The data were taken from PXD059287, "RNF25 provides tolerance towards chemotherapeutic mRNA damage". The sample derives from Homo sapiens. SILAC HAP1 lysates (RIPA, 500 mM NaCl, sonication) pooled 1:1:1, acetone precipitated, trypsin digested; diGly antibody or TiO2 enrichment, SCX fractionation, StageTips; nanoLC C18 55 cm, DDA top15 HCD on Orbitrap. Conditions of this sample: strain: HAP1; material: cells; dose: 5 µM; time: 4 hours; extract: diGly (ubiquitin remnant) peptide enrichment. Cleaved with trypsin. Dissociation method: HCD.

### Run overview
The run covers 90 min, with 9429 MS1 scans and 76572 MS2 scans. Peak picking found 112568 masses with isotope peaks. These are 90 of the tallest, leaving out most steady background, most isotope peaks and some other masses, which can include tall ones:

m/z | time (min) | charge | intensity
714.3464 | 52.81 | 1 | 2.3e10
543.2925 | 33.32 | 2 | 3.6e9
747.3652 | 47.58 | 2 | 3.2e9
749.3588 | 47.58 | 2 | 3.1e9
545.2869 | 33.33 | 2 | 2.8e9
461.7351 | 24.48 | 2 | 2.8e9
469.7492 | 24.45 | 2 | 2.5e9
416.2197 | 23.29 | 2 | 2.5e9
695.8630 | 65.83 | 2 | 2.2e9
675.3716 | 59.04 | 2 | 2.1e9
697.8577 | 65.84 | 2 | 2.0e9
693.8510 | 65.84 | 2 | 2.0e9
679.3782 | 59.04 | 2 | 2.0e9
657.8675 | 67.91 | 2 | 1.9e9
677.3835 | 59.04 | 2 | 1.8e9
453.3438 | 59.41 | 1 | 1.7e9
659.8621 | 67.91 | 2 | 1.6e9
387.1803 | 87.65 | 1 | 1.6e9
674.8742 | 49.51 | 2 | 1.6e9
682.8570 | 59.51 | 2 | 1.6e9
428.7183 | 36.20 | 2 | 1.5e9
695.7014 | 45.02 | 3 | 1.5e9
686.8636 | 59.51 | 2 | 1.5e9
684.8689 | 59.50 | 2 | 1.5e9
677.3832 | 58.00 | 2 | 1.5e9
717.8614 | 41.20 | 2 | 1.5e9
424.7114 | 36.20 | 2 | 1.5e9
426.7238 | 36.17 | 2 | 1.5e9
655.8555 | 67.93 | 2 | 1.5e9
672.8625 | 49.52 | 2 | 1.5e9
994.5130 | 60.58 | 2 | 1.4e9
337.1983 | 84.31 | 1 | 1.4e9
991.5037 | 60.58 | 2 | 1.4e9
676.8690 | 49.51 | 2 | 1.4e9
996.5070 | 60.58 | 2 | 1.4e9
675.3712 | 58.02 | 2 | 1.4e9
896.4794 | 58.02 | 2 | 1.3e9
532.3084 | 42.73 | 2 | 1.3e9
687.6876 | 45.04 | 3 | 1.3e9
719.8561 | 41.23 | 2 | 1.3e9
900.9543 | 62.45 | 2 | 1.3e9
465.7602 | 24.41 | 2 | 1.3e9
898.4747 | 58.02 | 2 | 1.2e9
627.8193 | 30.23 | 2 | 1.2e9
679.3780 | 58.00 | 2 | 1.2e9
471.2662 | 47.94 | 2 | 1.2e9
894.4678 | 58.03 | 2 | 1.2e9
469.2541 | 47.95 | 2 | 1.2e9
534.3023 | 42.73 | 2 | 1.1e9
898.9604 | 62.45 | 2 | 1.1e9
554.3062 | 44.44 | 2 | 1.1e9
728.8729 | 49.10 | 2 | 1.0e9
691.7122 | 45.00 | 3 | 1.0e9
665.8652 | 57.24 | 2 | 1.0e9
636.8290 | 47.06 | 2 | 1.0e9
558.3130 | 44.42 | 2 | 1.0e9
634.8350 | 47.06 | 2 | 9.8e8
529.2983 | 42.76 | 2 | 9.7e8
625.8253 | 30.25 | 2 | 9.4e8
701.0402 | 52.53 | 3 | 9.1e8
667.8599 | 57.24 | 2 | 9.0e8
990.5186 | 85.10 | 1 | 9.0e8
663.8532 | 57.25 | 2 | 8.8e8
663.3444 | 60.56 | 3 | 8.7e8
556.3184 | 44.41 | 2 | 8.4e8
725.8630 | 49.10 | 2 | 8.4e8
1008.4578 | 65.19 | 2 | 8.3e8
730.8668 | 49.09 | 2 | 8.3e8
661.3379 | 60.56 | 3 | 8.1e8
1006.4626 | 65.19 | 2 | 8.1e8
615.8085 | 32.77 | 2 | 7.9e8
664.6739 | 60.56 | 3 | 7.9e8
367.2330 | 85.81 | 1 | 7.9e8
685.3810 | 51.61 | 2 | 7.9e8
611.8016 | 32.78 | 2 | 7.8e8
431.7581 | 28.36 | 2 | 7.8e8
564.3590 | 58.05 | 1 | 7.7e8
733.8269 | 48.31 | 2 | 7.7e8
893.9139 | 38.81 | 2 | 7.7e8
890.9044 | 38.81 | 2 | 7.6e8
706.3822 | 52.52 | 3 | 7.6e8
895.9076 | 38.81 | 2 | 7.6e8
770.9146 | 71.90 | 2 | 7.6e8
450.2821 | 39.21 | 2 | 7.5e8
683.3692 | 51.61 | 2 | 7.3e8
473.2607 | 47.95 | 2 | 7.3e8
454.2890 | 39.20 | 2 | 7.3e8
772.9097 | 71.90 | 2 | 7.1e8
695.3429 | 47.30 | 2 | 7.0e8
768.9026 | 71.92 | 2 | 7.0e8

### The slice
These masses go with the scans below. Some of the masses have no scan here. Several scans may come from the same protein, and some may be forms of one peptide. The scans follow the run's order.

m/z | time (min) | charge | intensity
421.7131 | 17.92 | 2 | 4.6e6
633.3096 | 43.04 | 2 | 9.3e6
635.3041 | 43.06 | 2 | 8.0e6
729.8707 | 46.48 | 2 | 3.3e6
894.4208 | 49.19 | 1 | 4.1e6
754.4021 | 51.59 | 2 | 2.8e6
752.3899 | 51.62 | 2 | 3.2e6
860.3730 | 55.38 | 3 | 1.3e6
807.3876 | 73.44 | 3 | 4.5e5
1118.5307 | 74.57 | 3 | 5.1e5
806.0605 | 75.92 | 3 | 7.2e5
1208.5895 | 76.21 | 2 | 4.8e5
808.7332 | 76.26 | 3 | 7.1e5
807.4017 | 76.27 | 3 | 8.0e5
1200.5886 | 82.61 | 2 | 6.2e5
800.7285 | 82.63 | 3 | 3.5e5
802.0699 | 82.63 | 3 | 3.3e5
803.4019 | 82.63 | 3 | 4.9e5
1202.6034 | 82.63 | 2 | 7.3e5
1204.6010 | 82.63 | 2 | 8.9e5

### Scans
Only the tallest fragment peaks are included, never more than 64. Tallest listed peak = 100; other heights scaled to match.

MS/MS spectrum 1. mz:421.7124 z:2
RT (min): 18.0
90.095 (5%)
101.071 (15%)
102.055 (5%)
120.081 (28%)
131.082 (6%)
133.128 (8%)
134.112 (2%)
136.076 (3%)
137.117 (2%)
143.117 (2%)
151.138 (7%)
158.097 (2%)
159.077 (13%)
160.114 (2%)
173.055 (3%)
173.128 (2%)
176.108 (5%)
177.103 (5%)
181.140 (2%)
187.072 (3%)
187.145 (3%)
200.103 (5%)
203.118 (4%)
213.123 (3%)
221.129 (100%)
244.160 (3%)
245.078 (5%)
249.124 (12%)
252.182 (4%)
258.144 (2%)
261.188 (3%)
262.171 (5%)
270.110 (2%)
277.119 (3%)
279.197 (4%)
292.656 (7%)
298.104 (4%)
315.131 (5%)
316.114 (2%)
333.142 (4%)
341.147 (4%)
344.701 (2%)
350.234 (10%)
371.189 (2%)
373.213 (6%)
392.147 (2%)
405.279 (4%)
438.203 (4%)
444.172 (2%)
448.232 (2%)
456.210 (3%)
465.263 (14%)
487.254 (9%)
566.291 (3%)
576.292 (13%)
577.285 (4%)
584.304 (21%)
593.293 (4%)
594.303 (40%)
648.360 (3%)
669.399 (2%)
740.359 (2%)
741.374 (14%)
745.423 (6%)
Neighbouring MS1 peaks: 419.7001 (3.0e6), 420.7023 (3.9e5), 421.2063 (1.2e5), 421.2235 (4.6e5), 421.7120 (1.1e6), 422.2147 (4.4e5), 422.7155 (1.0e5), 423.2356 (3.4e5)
Fragment annotation: 101.07 imm Q; 102.06 imm E; 120.08 imm F; 133.13 y1-18; 134.11 y1-17; 151.14 y1; 159.08 internal DA-28; 187.07 internal DA; 200.10 internal AQ; 221.13 a2; 245.08 internal ED; 249.12 b2; 261.19 y2-18; 262.17 y2-17; 277.12 internal FE; 279.20 y2; 298.10 internal EDA-18; 315.13 internal DAQ; 316.11 internal EDA; 350.23 y3; 371.19 y6(2+); 392.15 internal FED; 444.17 internal EDAQ; 448.23 y4-17; 465.26 y4; 576.29 y5-18; 594.30 y5; 741.37 y6
First choice: TFEDAQK(+4.03)
Conf.: almost certain
Source protein: RNA polymerase II-associated factor 1 homolog (PAF1, Q8N7H5)

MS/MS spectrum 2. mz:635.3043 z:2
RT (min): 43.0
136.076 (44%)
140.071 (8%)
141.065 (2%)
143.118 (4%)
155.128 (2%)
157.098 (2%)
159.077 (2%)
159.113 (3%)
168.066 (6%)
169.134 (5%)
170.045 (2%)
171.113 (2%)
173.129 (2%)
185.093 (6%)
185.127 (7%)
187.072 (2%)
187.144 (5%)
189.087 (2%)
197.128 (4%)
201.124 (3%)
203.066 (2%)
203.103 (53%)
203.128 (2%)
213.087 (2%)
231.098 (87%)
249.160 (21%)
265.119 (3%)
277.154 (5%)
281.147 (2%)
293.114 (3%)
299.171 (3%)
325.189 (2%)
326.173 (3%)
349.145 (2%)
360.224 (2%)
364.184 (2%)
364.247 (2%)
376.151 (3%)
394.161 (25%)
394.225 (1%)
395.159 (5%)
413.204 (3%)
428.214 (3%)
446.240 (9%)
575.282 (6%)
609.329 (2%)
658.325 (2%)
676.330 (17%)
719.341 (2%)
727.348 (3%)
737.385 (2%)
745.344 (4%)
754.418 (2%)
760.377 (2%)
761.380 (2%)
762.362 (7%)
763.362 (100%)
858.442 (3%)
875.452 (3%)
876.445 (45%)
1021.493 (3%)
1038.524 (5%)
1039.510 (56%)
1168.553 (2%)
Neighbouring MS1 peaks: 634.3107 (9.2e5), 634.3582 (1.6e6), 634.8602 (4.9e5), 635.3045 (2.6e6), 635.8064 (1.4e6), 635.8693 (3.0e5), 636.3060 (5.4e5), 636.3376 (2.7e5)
Fragment annotation: 136.08 imm Y; 173.13 internal IS-28; 185.13 y1; 189.09 internal ST; 201.12 internal IS; 203.10 a2; 213.09 b2-18; 231.10 b2; 249.16 internal YI-28; 265.12 internal EY-28; 277.15 internal YI; 293.11 internal EY; 299.17 y2; 376.15 b3-18; 394.16 b3; 446.24 y3; 575.28 y4; 658.33 y5-18; 676.33 y5; 763.36 y6; 858.44 y7-18; 876.45 y7; 1021.49 y8-18; 1039.51 y8; 1168.55 y9
First choice: TEYISTEFNR(+10.01)
Conf.: almost certain
Source protein: RNA polymerase II-associated factor 1 homolog (PAF1, Q8N7H5)

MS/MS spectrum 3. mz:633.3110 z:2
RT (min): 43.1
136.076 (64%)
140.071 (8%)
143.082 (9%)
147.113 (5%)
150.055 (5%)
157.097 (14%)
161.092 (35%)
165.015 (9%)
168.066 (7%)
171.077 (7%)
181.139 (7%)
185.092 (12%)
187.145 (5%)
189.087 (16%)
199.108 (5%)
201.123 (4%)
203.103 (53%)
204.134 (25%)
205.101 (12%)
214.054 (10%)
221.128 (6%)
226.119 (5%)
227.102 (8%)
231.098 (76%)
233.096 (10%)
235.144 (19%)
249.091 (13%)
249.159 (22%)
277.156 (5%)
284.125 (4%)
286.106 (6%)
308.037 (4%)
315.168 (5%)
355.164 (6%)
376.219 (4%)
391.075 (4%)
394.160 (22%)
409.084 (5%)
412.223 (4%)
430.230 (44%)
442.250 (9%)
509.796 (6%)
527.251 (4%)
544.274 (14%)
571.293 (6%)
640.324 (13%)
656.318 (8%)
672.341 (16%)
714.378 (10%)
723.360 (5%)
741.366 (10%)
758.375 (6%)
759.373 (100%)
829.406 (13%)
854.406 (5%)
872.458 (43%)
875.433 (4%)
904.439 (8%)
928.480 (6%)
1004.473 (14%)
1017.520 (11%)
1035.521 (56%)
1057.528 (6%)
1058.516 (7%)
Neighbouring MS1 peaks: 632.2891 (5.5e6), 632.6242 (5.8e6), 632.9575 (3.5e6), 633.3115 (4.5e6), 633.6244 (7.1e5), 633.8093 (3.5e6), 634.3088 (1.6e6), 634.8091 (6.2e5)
Compared with scan 2, this peptide measures about 3.99 Da lighter. Shared peaks include that scan's b2 and b3. Shifted by that mass: scan 2's y1 to 181.14, y3 to 442.25, y4 to 571.29, y5 to 672.34, y6 to 759.37.
Fragment annotation: 136.08 imm Y; 161.09 internal ST-28; 171.08 internal ST-18; 181.14 y1; 189.09 internal ST; 201.12 internal IS; 203.10 a2; 231.10 b2; 249.16 internal YI-28; 277.16 internal YI; 394.16 b3; 442.25 y3; 571.29 y4; 672.34 y5; 741.37 y6-18; 759.37 y6; 872.46 y7; 1017.52 y8-18; 1035.52 y8
First choice: TEYISTEFNR(+6.02)
Conf.: almost certain
Source protein: RNA polymerase II-associated factor 1 homolog (PAF1, Q8N7H5)

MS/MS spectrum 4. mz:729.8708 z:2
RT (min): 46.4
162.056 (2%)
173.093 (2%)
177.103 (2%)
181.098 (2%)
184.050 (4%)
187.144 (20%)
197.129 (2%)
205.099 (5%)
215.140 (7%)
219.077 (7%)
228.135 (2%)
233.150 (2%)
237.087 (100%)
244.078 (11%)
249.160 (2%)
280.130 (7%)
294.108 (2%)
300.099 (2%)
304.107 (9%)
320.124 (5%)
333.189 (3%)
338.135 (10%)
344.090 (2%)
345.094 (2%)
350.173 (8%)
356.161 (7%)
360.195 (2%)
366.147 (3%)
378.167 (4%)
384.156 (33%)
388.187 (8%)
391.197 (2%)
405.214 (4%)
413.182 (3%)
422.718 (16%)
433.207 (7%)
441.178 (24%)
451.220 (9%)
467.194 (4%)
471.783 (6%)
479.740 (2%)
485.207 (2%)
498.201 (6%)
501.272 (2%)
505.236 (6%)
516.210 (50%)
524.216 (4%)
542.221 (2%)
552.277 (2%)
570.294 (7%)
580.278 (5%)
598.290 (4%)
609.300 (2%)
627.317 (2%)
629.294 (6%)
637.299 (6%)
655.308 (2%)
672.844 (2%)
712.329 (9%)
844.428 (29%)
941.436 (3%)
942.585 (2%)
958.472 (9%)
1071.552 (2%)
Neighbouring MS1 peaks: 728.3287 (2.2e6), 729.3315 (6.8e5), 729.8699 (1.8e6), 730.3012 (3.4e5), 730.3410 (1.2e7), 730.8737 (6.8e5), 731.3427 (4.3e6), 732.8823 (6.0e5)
Fragment annotation: 197.13 a2; 333.19 y3; 360.20 a3; 388.19 b3; 422.72 y7(2+); 479.74 y8(2+); 501.27 b4; 505.24 y5; 598.29 b5-17; 609.30 y10-17(2+); 844.43 y7; 958.47 y8; 1071.55 y9
First choice: (-17.03)-QLYLNPK(+114.04)GDSAR
Conf.: highly likely
Source protein: Condensin complex subunit 1 (NCAPD2, Q15021)

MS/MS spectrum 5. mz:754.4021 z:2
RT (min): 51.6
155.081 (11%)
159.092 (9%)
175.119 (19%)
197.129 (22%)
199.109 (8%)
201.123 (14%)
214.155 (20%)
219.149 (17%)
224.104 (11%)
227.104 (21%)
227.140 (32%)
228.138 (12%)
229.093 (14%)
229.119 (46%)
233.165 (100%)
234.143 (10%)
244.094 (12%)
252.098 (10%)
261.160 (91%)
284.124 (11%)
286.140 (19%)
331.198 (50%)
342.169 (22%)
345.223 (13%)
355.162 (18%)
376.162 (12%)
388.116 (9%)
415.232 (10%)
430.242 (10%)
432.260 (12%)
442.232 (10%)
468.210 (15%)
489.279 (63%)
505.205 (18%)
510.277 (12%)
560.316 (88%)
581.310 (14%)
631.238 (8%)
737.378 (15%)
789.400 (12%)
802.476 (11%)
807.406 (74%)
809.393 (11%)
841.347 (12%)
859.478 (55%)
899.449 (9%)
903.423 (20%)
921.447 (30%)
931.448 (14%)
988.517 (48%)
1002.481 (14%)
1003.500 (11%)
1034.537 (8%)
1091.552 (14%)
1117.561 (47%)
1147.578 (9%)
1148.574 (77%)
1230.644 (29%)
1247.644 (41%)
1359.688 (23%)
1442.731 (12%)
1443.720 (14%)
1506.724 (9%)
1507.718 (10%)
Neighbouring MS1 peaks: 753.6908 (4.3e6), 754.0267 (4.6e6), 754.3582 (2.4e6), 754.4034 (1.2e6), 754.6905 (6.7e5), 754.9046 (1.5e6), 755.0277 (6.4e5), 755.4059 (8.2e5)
Fragment annotation: 233.17 a2; 261.16 b2; 510.28 y4; 581.31 y5; 789.40 y7-18; 807.41 y7; 921.45 y8; 1034.54 y9; 1091.55 y10; 1148.57 y11; 1247.64 y12
First choice: IFVGGLNPEATEEK(+4.03)
Conf.: almost certain
Source protein: Isoform 2 of Heterogeneous nuclear ribonucleoprotein A/B (HNRNPAB, Q99729-2) (or a close relative)

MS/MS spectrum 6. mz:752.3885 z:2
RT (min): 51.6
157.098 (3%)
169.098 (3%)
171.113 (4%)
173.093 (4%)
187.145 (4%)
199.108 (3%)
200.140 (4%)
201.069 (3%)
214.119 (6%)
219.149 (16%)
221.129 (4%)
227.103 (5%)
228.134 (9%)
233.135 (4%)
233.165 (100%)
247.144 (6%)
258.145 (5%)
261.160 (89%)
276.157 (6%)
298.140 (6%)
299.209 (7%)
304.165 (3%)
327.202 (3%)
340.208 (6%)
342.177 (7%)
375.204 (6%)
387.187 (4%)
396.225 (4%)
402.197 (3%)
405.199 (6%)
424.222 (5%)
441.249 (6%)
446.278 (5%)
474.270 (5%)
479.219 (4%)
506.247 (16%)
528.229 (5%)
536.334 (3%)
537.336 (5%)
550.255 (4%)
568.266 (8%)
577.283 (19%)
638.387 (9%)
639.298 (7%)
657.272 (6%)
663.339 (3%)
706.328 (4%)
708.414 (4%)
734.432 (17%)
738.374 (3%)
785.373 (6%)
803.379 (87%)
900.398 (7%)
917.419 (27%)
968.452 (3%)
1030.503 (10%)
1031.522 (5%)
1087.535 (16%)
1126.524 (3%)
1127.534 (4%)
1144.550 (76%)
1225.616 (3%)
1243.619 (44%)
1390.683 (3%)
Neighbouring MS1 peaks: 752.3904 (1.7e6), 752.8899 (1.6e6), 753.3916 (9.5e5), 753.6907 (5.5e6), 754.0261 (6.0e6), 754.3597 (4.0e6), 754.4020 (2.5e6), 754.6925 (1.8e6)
Against scan 5, the neutral mass is about 4.03 Da lighter. Shared peaks include that scan's b2. Shifted by that mass: scan 5's y4 to 506.25, y5 to 577.28, y7 to 803.38, y8 to 917.42, y9 to 1030.50.
Fragment annotation: 157.10 internal VG; 171.11 internal GL; 173.09 internal AT; 199.11 internal PE-28; 200.14 internal LN-28; 214.12 internal VGG; 219.15 internal FV-28; 227.10 internal PE; 228.13 internal LN; 233.17 a2; 247.14 internal FV; 258.15 y2-18; 261.16 b2; 276.16 y2; 298.14 internal PEA; 304.17 internal FVG; 327.20 internal VGGL; 342.18 internal GGLN; 387.19 y3-18; 402.20 y7(2+); 405.20 y3; 446.28 a5; 474.27 b5; 506.25 y4; 528.23 internal PEATE; 577.28 y5; 657.27 internal PEATEE; 706.33 y6; 785.37 y7-18; 803.38 y7; 900.40 y8-17; 917.42 y8; 1030.50 y9; 1087.54 y10; 1127.53 y11-17; 1144.55 y11; 1225.62 y12-18; 1243.62 y12; 1390.68 y13
First choice: IFVGGLNPEATEEK
Conf.: almost certain
Source protein: Isoform 2 of Heterogeneous nuclear ribonucleoprotein A/B (HNRNPAB, Q99729-2) (or a close relative)

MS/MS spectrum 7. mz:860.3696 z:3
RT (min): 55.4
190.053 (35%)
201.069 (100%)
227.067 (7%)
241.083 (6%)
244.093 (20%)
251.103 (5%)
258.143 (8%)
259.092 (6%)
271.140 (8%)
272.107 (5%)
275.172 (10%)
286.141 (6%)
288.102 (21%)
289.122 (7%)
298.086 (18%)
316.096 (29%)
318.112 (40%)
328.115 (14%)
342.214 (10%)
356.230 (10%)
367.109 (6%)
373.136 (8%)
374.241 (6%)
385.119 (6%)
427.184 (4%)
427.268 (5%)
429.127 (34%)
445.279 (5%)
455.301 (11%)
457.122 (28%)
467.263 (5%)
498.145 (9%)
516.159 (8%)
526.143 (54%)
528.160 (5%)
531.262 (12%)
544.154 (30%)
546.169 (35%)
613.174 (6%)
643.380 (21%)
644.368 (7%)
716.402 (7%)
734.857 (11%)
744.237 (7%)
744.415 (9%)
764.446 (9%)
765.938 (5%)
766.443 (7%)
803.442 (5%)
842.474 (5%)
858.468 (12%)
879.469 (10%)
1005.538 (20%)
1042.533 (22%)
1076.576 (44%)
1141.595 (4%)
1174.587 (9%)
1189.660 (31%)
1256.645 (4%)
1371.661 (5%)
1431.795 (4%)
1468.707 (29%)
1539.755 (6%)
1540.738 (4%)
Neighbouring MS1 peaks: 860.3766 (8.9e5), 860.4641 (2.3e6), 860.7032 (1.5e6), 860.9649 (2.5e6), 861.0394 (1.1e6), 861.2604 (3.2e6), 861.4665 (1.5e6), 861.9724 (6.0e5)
Fragment annotation: 227.07 b2-17; 244.09 b2; 342.21 y3-17; 373.14 b3; 734.86 y11(2+); 764.45 y5; 879.47 y6; 1042.53 y7; 1141.60 y8; 1371.66 y10; 1468.71 y11; 1539.76 y12
First choice: DQEEEMDYAPDDVYDYK(+114.04)IAR
Conf.: almost certain
Source protein: RNA polymerase II-associated factor 1 homolog (PAF1, Q8N7H5)

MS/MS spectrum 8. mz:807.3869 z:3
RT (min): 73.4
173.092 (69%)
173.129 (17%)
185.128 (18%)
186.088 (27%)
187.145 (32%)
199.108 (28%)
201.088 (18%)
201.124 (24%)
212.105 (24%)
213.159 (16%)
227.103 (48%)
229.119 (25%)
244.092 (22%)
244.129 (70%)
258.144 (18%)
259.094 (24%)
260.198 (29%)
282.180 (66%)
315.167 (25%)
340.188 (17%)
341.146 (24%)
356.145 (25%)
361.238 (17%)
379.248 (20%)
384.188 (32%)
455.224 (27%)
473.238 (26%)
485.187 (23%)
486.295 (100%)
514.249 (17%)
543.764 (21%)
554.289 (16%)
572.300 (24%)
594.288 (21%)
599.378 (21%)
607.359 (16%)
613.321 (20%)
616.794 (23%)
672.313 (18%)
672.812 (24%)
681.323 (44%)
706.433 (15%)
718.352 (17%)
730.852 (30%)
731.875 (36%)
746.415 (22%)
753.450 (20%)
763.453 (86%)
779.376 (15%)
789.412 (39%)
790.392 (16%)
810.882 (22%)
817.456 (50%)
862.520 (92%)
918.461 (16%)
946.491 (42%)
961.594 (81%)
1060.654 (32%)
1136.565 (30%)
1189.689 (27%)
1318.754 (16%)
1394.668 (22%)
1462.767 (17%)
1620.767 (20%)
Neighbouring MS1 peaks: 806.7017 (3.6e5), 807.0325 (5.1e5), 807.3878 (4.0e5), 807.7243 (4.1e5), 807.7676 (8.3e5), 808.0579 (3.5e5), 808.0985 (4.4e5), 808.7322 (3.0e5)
Fragment annotation: 173.09 b2; 244.13 b3; 258.14 internal SAV; 260.20 y2; 315.17 b4; 340.19 internal LPE; 356.15 internal PEE; 384.19 b5-18; 455.22 b6-18; 473.24 b6; 485.19 internal PEEE; 486.30 y4; 554.29 b7-18; 572.30 b7; 599.38 y5; 746.42 y6; 753.45 y7-64; 810.88 y13(2+); 817.46 y7; 946.49 y8; 1136.57 y9; 1394.67 y11; 1620.77 y13
First choice: TAAASAVLDPEEEW(+3.99)EAM(+15.99)LPELK
Conf.: highly likely
Source protein: Condensin complex subunit 1 (NCAPD2, Q15021)

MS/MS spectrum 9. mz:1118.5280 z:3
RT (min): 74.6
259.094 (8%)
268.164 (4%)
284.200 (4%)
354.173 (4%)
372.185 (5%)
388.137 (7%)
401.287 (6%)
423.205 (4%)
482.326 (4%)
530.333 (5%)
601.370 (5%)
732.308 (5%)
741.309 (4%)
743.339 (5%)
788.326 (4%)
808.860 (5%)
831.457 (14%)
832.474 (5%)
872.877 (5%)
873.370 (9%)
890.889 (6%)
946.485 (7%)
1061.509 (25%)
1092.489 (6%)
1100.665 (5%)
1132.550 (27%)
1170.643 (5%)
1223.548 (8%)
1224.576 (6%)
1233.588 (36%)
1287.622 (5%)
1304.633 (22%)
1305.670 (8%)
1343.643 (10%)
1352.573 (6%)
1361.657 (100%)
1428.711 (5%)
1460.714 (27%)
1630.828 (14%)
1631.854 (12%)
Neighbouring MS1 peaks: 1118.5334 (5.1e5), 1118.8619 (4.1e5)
Fragment annotation: 259.09 internal EE; 284.20 internal LGL; 354.17 b2-18; 372.19 b2; 388.14 internal EEE; 401.29 y3; 530.33 y4; 601.37 y5; 732.31 b12-18(2+); 741.31 b12(2+); 743.34 b6-18; 831.46 y7; 873.37 b7-17; 890.89 b15(2+); 946.49 y8; 1061.51 y9; 1092.49 b9; 1132.55 y10; 1233.59 y11; 1287.62 y12-17; 1304.63 y12; 1343.64 y13-18; 1352.57 b11; 1361.66 y13; 1460.71 y14; 1630.83 y16
First choice: EK(+114.04)NTSSETTMEEELGLVGATADDTEAELIR
Conf.: almost certain
Source protein: Condensin complex subunit 1 (NCAPD2, Q15021)

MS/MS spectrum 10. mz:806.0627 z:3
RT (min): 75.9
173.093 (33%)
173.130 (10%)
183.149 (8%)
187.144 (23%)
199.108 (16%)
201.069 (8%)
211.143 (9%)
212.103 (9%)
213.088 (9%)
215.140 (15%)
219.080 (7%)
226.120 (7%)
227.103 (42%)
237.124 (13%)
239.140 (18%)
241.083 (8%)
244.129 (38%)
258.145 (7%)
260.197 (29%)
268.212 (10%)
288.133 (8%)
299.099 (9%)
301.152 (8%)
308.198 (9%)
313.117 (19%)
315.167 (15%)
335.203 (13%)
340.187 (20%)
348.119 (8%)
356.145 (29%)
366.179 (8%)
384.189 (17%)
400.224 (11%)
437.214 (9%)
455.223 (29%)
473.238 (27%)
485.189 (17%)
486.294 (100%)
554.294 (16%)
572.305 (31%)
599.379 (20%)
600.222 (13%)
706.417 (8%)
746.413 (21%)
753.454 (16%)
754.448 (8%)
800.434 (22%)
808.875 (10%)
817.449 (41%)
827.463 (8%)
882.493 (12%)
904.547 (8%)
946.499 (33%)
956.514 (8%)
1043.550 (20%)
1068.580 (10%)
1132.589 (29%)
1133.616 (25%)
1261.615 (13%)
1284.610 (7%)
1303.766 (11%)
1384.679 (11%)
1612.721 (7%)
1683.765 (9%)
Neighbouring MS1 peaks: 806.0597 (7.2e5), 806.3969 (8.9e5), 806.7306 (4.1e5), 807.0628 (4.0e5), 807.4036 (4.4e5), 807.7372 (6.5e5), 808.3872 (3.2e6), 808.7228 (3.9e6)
Against scan 8, this peptide measures about 3.97 Da lighter. Recurring here: that scan's b6, b7, y2, y4, y5, y6, y7 and y8. Shifted by that mass: that scan's y9 to 1132.59.
Fragment annotation: 173.09 b2; 183.15 internal LP-28; 199.11 internal PE-28; 211.14 internal LP; 213.09 internal DP; 219.08 internal AM(+15.99); 226.12 b3-18; 227.10 internal PE; 244.13 b3; 258.15 internal SAV; 260.20 y2; 301.15 internal AAAS; 315.17 b4; 340.19 internal LPE; 356.15 internal PEE; 384.19 b5-18; 400.22 y7-18(2+); 455.22 b6-18; 473.24 b6; 485.19 internal PEEE; 486.29 y4; 554.29 b7-18; 572.31 b7; 599.38 y5; 746.41 y6; 753.45 y7-64; 800.43 y7-17; 808.88 y13(2+); 817.45 y7; 882.49 y8-64; 946.50 y8; 1068.58 y9-64; 1132.59 y9; 1261.62 y10; 1284.61 b13
First choice: TAAASAVLDPEEEWEAM(+15.99)LPELK
Conf.: almost certain
Source protein: Condensin complex subunit 1 (NCAPD2, Q15021)

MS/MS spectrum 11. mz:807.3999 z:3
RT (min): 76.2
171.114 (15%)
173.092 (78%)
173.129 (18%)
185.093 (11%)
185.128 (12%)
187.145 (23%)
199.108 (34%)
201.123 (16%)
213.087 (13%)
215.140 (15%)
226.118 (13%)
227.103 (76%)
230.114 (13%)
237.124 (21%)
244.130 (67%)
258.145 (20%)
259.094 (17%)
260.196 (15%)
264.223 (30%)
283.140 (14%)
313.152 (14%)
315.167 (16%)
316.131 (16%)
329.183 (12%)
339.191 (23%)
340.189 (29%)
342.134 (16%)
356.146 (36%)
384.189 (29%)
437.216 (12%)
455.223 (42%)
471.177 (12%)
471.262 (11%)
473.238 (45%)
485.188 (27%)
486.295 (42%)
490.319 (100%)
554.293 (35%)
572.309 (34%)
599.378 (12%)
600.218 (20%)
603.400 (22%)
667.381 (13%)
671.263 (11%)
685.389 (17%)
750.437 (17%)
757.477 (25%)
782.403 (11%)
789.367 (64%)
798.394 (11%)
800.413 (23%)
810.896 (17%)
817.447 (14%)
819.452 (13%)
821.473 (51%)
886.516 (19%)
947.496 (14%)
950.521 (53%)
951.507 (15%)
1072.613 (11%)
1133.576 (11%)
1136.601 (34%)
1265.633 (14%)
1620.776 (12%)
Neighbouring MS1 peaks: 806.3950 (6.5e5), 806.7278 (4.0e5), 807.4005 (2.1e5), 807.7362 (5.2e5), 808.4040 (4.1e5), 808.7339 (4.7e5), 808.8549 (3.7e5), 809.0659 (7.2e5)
Compared with scan 10, this peptide measures about 4.01 Da heavier. The peaks in common include that scan's b2, b3, b4, b6 and b7. Moved by the same mass: scan 10's y5 to 603.40, y6 to 750.44, y7 to 821.47, y8 to 950.52, y9 to 1136.60.
Fragment annotation: 171.11 internal AV; 173.09 b2; 185.09 internal DP-28; 199.11 internal PE-28; 213.09 internal DP; 226.12 b3-18; 227.10 internal PE; 230.11 internal AAS; 244.13 b3; 258.15 internal SAV; 259.09 internal EE; 264.22 y2; 315.17 b4; 316.13 internal EW; 329.18 internal ASAV; 340.19 internal LPE; 356.15 internal PEE; 384.19 b5-18; 455.22 b6-18; 473.24 b6; 485.19 internal PEEE; 490.32 y4; 554.29 b7-18; 572.31 b7; 603.40 y5; 667.38 b8-18; 685.39 b8; 750.44 y6; 757.48 y7-64; 782.40 b9-18; 800.41 b9; 810.90 y13(2+); 821.47 y7; 886.52 y8-64; 950.52 y8; 1136.60 y9; 1265.63 y10; 1620.78 y13
First choice: TAAASAVLDPEEEWEAM(+15.99)LPELK(+4.03)
Conf.: almost certain
Source protein: Condensin complex subunit 1 (NCAPD2, Q15021)

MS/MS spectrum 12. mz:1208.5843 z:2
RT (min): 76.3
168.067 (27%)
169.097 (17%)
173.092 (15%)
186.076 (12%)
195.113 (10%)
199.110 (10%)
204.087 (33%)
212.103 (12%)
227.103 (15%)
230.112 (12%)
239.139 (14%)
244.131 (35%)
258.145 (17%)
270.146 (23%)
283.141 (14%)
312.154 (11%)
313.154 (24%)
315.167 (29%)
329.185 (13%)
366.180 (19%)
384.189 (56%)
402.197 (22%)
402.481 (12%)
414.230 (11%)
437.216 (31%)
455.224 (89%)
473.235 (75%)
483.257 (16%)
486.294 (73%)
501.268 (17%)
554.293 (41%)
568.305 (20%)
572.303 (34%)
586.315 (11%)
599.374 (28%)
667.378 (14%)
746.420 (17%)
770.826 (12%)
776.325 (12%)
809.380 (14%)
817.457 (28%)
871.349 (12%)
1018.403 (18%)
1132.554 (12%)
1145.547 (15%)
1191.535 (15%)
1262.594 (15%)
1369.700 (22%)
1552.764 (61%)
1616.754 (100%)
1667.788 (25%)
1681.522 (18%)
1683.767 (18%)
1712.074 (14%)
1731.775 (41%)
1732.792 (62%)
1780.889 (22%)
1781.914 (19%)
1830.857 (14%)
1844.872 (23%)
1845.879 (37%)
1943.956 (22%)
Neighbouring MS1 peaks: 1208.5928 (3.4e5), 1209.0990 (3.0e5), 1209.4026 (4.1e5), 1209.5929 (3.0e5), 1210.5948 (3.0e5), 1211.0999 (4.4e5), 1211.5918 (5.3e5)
Same neutral mass as scan 10, at another charge and at about the same time. The peaks in common include that scan's b3, b4, b6, b7, y4, y5, y6 and y7.
Fragment annotation: 173.09 b2; 199.11 internal PE-28; 227.10 internal PE; 244.13 b3; 258.15 internal SAV; 315.17 b4; 329.19 internal ASAV; 384.19 b5-18; 402.20 b5; 455.22 b6-18; 473.24 b6; 486.29 y4; 554.29 b7-18; 572.30 b7; 599.37 y5; 667.38 b8-18; 746.42 y6; 817.46 y7; 1132.55 y9; 1552.76 y13-64; 1616.75 y13; 1667.79 y14-64; 1731.78 y14; 1732.79 y14 isotope; 1844.87 y15; 1845.88 y15 isotope; 1943.96 y16
First choice: TAAASAVLDPEEEWEAM(+15.99)LPELK
Conf.: almost certain
Source protein: Condensin complex subunit 1 (NCAPD2, Q15021)

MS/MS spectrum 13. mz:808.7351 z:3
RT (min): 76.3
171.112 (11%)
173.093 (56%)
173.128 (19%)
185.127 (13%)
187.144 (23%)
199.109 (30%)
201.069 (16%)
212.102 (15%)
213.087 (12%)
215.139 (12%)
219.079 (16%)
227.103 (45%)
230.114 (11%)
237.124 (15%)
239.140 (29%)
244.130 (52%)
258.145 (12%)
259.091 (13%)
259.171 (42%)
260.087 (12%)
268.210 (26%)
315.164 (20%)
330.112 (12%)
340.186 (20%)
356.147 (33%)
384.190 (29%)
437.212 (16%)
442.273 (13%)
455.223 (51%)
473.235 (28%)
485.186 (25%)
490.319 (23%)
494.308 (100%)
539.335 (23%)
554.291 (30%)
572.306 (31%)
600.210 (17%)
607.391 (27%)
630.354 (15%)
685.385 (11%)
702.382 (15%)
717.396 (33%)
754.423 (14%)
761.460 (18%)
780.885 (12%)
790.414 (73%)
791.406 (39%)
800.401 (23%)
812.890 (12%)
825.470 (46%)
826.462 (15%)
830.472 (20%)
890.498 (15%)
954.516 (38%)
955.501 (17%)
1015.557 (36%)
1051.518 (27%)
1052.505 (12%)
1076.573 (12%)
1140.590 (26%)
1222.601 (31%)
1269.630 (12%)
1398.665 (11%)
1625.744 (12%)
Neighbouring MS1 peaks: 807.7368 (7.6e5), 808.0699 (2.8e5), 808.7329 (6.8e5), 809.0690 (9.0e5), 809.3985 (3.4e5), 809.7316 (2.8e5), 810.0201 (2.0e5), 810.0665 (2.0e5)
Against scan 10, the neutral mass is about 8.02 Da heavier. Recurring here: that scan's b2, b3, b4, b6 and b7. Moved by the same mass: that scan's y2 to 268.21, y4 to 494.31, y5 to 607.39, y6 to 754.42, y7 to 825.47.
Fragment annotation: 171.11 internal AV; 173.09 b2; 199.11 internal PE-28; 212.10 internal AAS-18; 213.09 internal DP; 219.08 internal AM(+15.99); 227.10 internal PE; 230.11 internal AAS; 239.14 y4-17(2+); 244.13 b3; 258.15 internal SAV; 259.09 internal EE; 268.21 y2; 315.16 b4; 340.19 internal LPE; 356.15 internal PEE; 384.19 b5-18; 455.22 b6-18; 473.24 b6; 485.19 internal PEEE; 494.31 y4; 554.29 b7-18; 572.31 b7; 607.39 y5; 685.39 b8; 754.42 y6; 780.89 y13-64(2+); 812.89 y13(2+); 825.47 y7; 954.52 y8; 1140.59 y9; 1269.63 y10; 1398.67 y11
First choice: TAAASAVLDPEEEWEAM(+15.99)LPELK(+8.01)
Conf.: almost certain
Source protein: Condensin complex subunit 1 (NCAPD2, Q15021)

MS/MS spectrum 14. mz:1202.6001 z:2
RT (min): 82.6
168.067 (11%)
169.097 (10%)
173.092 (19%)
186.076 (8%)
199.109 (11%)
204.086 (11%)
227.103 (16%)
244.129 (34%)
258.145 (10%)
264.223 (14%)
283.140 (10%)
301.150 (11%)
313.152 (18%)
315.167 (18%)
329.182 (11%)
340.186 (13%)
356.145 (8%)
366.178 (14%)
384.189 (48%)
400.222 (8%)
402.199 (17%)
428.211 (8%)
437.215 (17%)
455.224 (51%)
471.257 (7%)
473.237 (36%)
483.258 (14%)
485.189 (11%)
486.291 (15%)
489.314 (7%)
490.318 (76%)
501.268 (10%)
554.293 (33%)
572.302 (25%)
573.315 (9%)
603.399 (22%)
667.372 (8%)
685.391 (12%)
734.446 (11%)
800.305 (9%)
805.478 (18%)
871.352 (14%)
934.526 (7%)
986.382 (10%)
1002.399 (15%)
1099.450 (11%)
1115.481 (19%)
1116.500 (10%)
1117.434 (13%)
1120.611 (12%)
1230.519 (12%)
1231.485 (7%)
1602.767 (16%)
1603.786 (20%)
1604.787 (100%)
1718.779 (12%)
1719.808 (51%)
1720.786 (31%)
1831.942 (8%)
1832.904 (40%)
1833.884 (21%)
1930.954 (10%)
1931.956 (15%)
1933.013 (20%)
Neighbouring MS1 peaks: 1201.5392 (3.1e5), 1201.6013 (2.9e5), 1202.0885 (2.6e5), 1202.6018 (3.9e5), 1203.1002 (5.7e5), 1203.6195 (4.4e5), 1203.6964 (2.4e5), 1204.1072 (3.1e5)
Relative to scan 11, this peptide measures about 15.99 Da lighter. The peaks in common include that scan's b3, b4, b6, b7, b8, y2, y4 and y5. Moved by the same mass: that scan's y6 to 734.45, y7 to 805.48, y8 to 934.53, y9 to 1120.61, y13 to 1604.79.
Fragment annotation: 173.09 b2; 199.11 internal PE-28; 227.10 internal PE; 244.13 b3; 258.15 internal SAV; 264.22 y2; 301.15 internal AAAS; 315.17 b4; 329.18 internal ASAV; 340.19 internal LPE; 356.15 internal PEE; 384.19 b5-18; 402.20 b5; 455.22 b6-18; 473.24 b6; 485.19 internal PEEE; 490.32 y4; 554.29 b7-18; 572.30 b7; 603.40 y5; 667.37 b8-18; 685.39 b8; 734.45 y6; 805.48 y7; 934.53 y8; 1120.61 y9; 1604.79 y13; 1719.81 y14; 1832.90 y15; 1931.96 y16
First choice: TAAASAVLDPEEEWEAMLPELK(+4.03)
Conf.: almost certain
Source protein: Condensin complex subunit 1 (NCAPD2, Q15021)

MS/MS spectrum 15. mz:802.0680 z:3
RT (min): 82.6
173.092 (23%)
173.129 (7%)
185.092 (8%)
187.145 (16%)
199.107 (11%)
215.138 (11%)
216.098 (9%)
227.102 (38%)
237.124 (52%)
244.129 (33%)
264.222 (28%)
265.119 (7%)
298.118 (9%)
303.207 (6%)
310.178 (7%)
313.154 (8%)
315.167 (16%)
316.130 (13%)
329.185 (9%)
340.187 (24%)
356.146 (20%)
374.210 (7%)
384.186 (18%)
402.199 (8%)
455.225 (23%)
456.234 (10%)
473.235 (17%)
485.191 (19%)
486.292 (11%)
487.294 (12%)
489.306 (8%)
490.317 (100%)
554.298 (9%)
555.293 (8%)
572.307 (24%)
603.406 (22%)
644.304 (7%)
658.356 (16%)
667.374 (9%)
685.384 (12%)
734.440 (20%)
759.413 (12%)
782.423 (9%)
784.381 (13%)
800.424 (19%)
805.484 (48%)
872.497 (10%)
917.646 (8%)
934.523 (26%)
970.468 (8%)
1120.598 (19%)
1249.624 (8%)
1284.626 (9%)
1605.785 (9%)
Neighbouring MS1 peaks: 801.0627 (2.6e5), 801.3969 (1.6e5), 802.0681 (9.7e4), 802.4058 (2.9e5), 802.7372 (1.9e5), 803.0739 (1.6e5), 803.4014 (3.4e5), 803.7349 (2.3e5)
The same neutral mass as scan 14, in a different charge state and at about the same time. Recurring here: scan 14's b8, y2, y4, y5, y6, y7, y8 and y9.
Fragment annotation: 173.09 b2; 199.11 internal PE-28; 227.10 internal PE; 244.13 b3; 264.22 y2; 298.12 internal EW-18; 315.17 b4; 316.13 internal EW; 329.19 internal ASAV; 340.19 internal LPE; 356.15 internal PEE; 384.19 b5-18; 402.20 b5; 455.23 b6-18; 473.24 b6; 485.19 internal PEEE; 490.32 y4; 554.30 b7-18; 572.31 b7; 603.41 y5; 667.37 b8-18; 685.38 b8; 734.44 y6; 800.42 b9; 805.48 y7; 934.52 y8; 1120.60 y9; 1249.62 y10
First choice: TAAASAVLDPEEEWEAMLPELK(+4.03)
Conf.: almost certain
Source protein: Condensin complex subunit 1 (NCAPD2, Q15021)

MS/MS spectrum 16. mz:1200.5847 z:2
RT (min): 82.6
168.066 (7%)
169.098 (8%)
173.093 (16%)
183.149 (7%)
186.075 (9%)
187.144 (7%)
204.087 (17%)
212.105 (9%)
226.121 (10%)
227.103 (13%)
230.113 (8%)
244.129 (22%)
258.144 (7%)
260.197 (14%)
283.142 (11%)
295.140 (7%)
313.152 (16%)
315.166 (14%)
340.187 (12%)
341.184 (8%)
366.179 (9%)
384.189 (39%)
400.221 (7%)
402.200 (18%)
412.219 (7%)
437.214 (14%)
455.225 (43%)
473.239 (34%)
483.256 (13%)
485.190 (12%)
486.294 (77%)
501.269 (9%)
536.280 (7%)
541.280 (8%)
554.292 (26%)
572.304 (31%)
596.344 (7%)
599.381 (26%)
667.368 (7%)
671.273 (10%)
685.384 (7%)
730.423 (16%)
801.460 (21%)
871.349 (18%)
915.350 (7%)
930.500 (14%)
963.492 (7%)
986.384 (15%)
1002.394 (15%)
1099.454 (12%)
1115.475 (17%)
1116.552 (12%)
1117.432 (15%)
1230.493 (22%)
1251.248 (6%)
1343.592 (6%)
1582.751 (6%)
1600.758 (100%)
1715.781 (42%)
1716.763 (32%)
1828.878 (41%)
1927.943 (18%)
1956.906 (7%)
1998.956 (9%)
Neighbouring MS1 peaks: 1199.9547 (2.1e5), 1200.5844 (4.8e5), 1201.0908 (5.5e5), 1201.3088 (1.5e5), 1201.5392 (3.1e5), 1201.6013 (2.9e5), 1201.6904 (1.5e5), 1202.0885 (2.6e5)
Relative to scan 15, the neutral mass is about 4.03 Da lighter. The peaks in common include that scan's b2, b3, b4, b5, b6, b7 and b8. Shifted by that mass: that scan's y2 to 260.20, y4 to 486.29, y5 to 599.38, y6 to 730.42, y7 to 801.46.
Fragment annotation: 173.09 b2; 212.11 internal AAS-18; 226.12 b3-18; 227.10 internal PE; 230.11 internal AAS; 244.13 b3; 258.14 internal SAV; 260.20 y2; 315.17 b4; 340.19 internal LPE; 384.19 b5-18; 402.20 b5; 455.23 b6-18; 473.24 b6; 485.19 internal PEEE; 486.29 y4; 554.29 b7-18; 572.30 b7; 599.38 y5; 667.37 b8-18; 671.27 internal PEEEW; 685.38 b8; 730.42 y6; 801.46 y7; 930.50 y8; 1582.75 y13-18; 1600.76 y13; 1715.78 y14; 1828.88 y15; 1927.94 y16; 1998.96 y17
First choice: TAAASAVLDPEEEWEAMLPELK
Conf.: almost certain
Source protein: Condensin complex subunit 1 (NCAPD2, Q15021)

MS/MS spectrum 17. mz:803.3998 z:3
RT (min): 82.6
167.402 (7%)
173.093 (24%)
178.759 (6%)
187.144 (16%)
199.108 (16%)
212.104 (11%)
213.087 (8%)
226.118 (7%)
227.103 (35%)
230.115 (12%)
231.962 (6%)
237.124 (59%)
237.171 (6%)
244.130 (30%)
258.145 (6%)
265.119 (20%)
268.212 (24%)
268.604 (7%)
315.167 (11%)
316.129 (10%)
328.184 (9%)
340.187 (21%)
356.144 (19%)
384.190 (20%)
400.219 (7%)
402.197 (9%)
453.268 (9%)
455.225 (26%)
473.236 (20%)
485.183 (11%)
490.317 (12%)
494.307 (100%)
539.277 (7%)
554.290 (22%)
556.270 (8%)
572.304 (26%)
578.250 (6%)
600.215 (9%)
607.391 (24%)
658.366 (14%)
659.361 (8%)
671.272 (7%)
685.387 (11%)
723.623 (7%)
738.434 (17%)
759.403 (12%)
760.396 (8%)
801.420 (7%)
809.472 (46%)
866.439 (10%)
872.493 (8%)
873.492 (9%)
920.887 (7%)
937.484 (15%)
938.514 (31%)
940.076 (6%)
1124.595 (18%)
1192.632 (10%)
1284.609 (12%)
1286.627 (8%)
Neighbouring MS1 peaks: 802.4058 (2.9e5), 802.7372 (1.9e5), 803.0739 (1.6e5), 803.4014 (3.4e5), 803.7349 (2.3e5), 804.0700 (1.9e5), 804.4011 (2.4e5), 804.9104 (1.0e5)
Relative to scan 16, this peptide measures about 8.02 Da heavier. The peaks in common include scan 16's b2, b3, b4, b5, b6, b7 and b8. Moved by the same mass: scan 16's y4 to 494.31, y5 to 607.39, y6 to 738.43, y7 to 809.47, y8 to 938.51.
Fragment annotation: 173.09 b2; 199.11 internal PE-28; 212.10 internal AAS-18; 213.09 internal DP; 226.12 b3-18; 227.10 internal PE; 230.12 internal AAS; 244.13 b3; 258.15 internal SAV; 268.21 y2; 315.17 b4; 316.13 internal EW; 340.19 internal LPE; 356.14 internal PEE; 384.19 b5-18; 402.20 b5; 453.27 internal LPEL; 455.23 b6-18; 473.24 b6; 494.31 y4; 554.29 b7-18; 572.30 b7; 607.39 y5; 671.27 internal PEEEW; 685.39 b8; 738.43 y6; 809.47 y7; 938.51 y8; 1124.60 y9; 1284.61 b13
First choice: TAAASAVLDPEEEWEAMLPELK(+8.01)
Conf.: almost certain
Source protein: Condensin complex subunit 1 (NCAPD2, Q15021)

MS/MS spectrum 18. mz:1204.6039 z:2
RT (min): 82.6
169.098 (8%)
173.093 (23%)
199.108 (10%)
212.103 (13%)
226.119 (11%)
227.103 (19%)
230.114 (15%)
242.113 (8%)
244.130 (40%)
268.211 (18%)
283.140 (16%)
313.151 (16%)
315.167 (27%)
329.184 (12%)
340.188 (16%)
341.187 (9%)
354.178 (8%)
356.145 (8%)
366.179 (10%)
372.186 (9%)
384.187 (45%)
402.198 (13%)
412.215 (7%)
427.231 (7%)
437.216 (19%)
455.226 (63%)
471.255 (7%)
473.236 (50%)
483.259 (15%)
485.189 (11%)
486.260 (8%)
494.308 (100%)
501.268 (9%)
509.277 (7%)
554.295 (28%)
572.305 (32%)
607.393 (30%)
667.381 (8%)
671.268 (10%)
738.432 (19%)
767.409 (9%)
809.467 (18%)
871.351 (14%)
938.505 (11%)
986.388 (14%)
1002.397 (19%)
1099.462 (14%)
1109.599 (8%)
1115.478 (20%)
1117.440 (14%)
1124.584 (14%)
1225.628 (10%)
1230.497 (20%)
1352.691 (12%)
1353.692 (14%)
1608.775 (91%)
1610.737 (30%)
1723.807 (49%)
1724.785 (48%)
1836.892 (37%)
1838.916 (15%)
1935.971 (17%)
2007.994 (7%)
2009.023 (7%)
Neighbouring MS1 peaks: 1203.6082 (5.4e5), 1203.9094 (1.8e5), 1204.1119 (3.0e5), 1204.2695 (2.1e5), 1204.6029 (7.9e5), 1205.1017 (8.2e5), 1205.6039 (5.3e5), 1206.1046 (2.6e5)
Same neutral mass as scan 17, in a different charge state and at about the same time. The peaks in common include that scan's b7, y2, y4, y5, y6, y7, y8 and y9.
Fragment annotation: 173.09 b2; 199.11 internal PE-28; 212.10 internal AAS-18; 226.12 b3-18; 227.10 internal PE; 230.11 internal AAS; 244.13 b3; 268.21 y2; 315.17 b4; 329.18 internal ASAV; 340.19 internal LPE; 356.15 internal PEE; 384.19 b5-18; 402.20 b5; 455.23 b6-18; 473.24 b6; 485.19 internal PEEE; 494.31 y4; 554.30 b7-18; 572.31 b7; 607.39 y5; 667.38 b8-18; 671.27 internal PEEEW; 738.43 y6; 809.47 y7; 938.51 y8; 1124.58 y9; 1608.78 y13; 1723.81 y14; 1836.89 y15; 1935.97 y16
First choice: TAAASAVLDPEEEWEAMLPELK(+8.01)
Conf.: highly likely
Source protein: Condensin complex subunit 1 (NCAPD2, Q15021)

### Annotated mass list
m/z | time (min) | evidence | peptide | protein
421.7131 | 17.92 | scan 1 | TFEDAQK(+4.03) | PAF1
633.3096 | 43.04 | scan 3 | TEYISTEFNR(+6.02) | PAF1
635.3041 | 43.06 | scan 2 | TEYISTEFNR(+10.01) | PAF1
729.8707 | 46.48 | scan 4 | (-17.03)-QLYLNPK(+114.04)GDSAR | NCAPD2
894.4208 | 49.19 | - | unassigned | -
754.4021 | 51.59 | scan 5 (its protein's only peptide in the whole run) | IFVGGLNPEATEEK(+4.03) | HNRNPAB (or a close relative) (rests on one peptide)
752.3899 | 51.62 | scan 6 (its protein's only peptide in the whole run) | IFVGGLNPEATEEK | HNRNPAB (or a close relative) (rests on one peptide)
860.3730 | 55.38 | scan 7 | DQEEEMDYAPDDVYDYK(+114.04)IAR | PAF1
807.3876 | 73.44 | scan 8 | TAAASAVLDPEEEW(+3.99)EAM(+15.99)LPELK | NCAPD2
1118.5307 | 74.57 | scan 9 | EK(+114.04)NTSSETTMEEELGLVGATADDTEAELIR | NCAPD2
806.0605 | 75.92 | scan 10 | TAAASAVLDPEEEWEAM(+15.99)LPELK | NCAPD2
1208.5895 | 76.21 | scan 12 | TAAASAVLDPEEEWEAM(+15.99)LPELK | NCAPD2
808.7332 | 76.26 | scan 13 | TAAASAVLDPEEEWEAM(+15.99)LPELK(+8.01) | NCAPD2
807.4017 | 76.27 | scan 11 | TAAASAVLDPEEEWEAM(+15.99)LPELK(+4.03) | NCAPD2
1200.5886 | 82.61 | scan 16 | TAAASAVLDPEEEWEAMLPELK | NCAPD2
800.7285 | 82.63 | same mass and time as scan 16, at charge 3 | TAAASAVLDPEEEWEAMLPELK | NCAPD2
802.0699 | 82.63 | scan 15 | TAAASAVLDPEEEWEAMLPELK(+4.03) | NCAPD2
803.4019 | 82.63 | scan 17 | TAAASAVLDPEEEWEAMLPELK(+8.01) | NCAPD2
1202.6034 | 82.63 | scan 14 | TAAASAVLDPEEEWEAMLPELK(+4.03) | NCAPD2
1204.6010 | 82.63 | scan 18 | TAAASAVLDPEEEWEAMLPELK(+8.01) | NCAPD2

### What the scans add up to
- Scans 1, 2, 3 and 7: 3 peptides of RNA polymerase II-associated factor 1 homolog (PAF1, Q8N7H5). These scans cover residues 134-143, 182-188 and 274-293 of its 531 residues.
- Scans 4, 8, 9, 10, 11, 12, 13, 14, 15, 16, 17 and 18: 3 peptides of Condensin complex subunit 1 (NCAPD2, Q15021). These scans cover residues 466-487, 699-710 and 968-997 of its 1401 residues.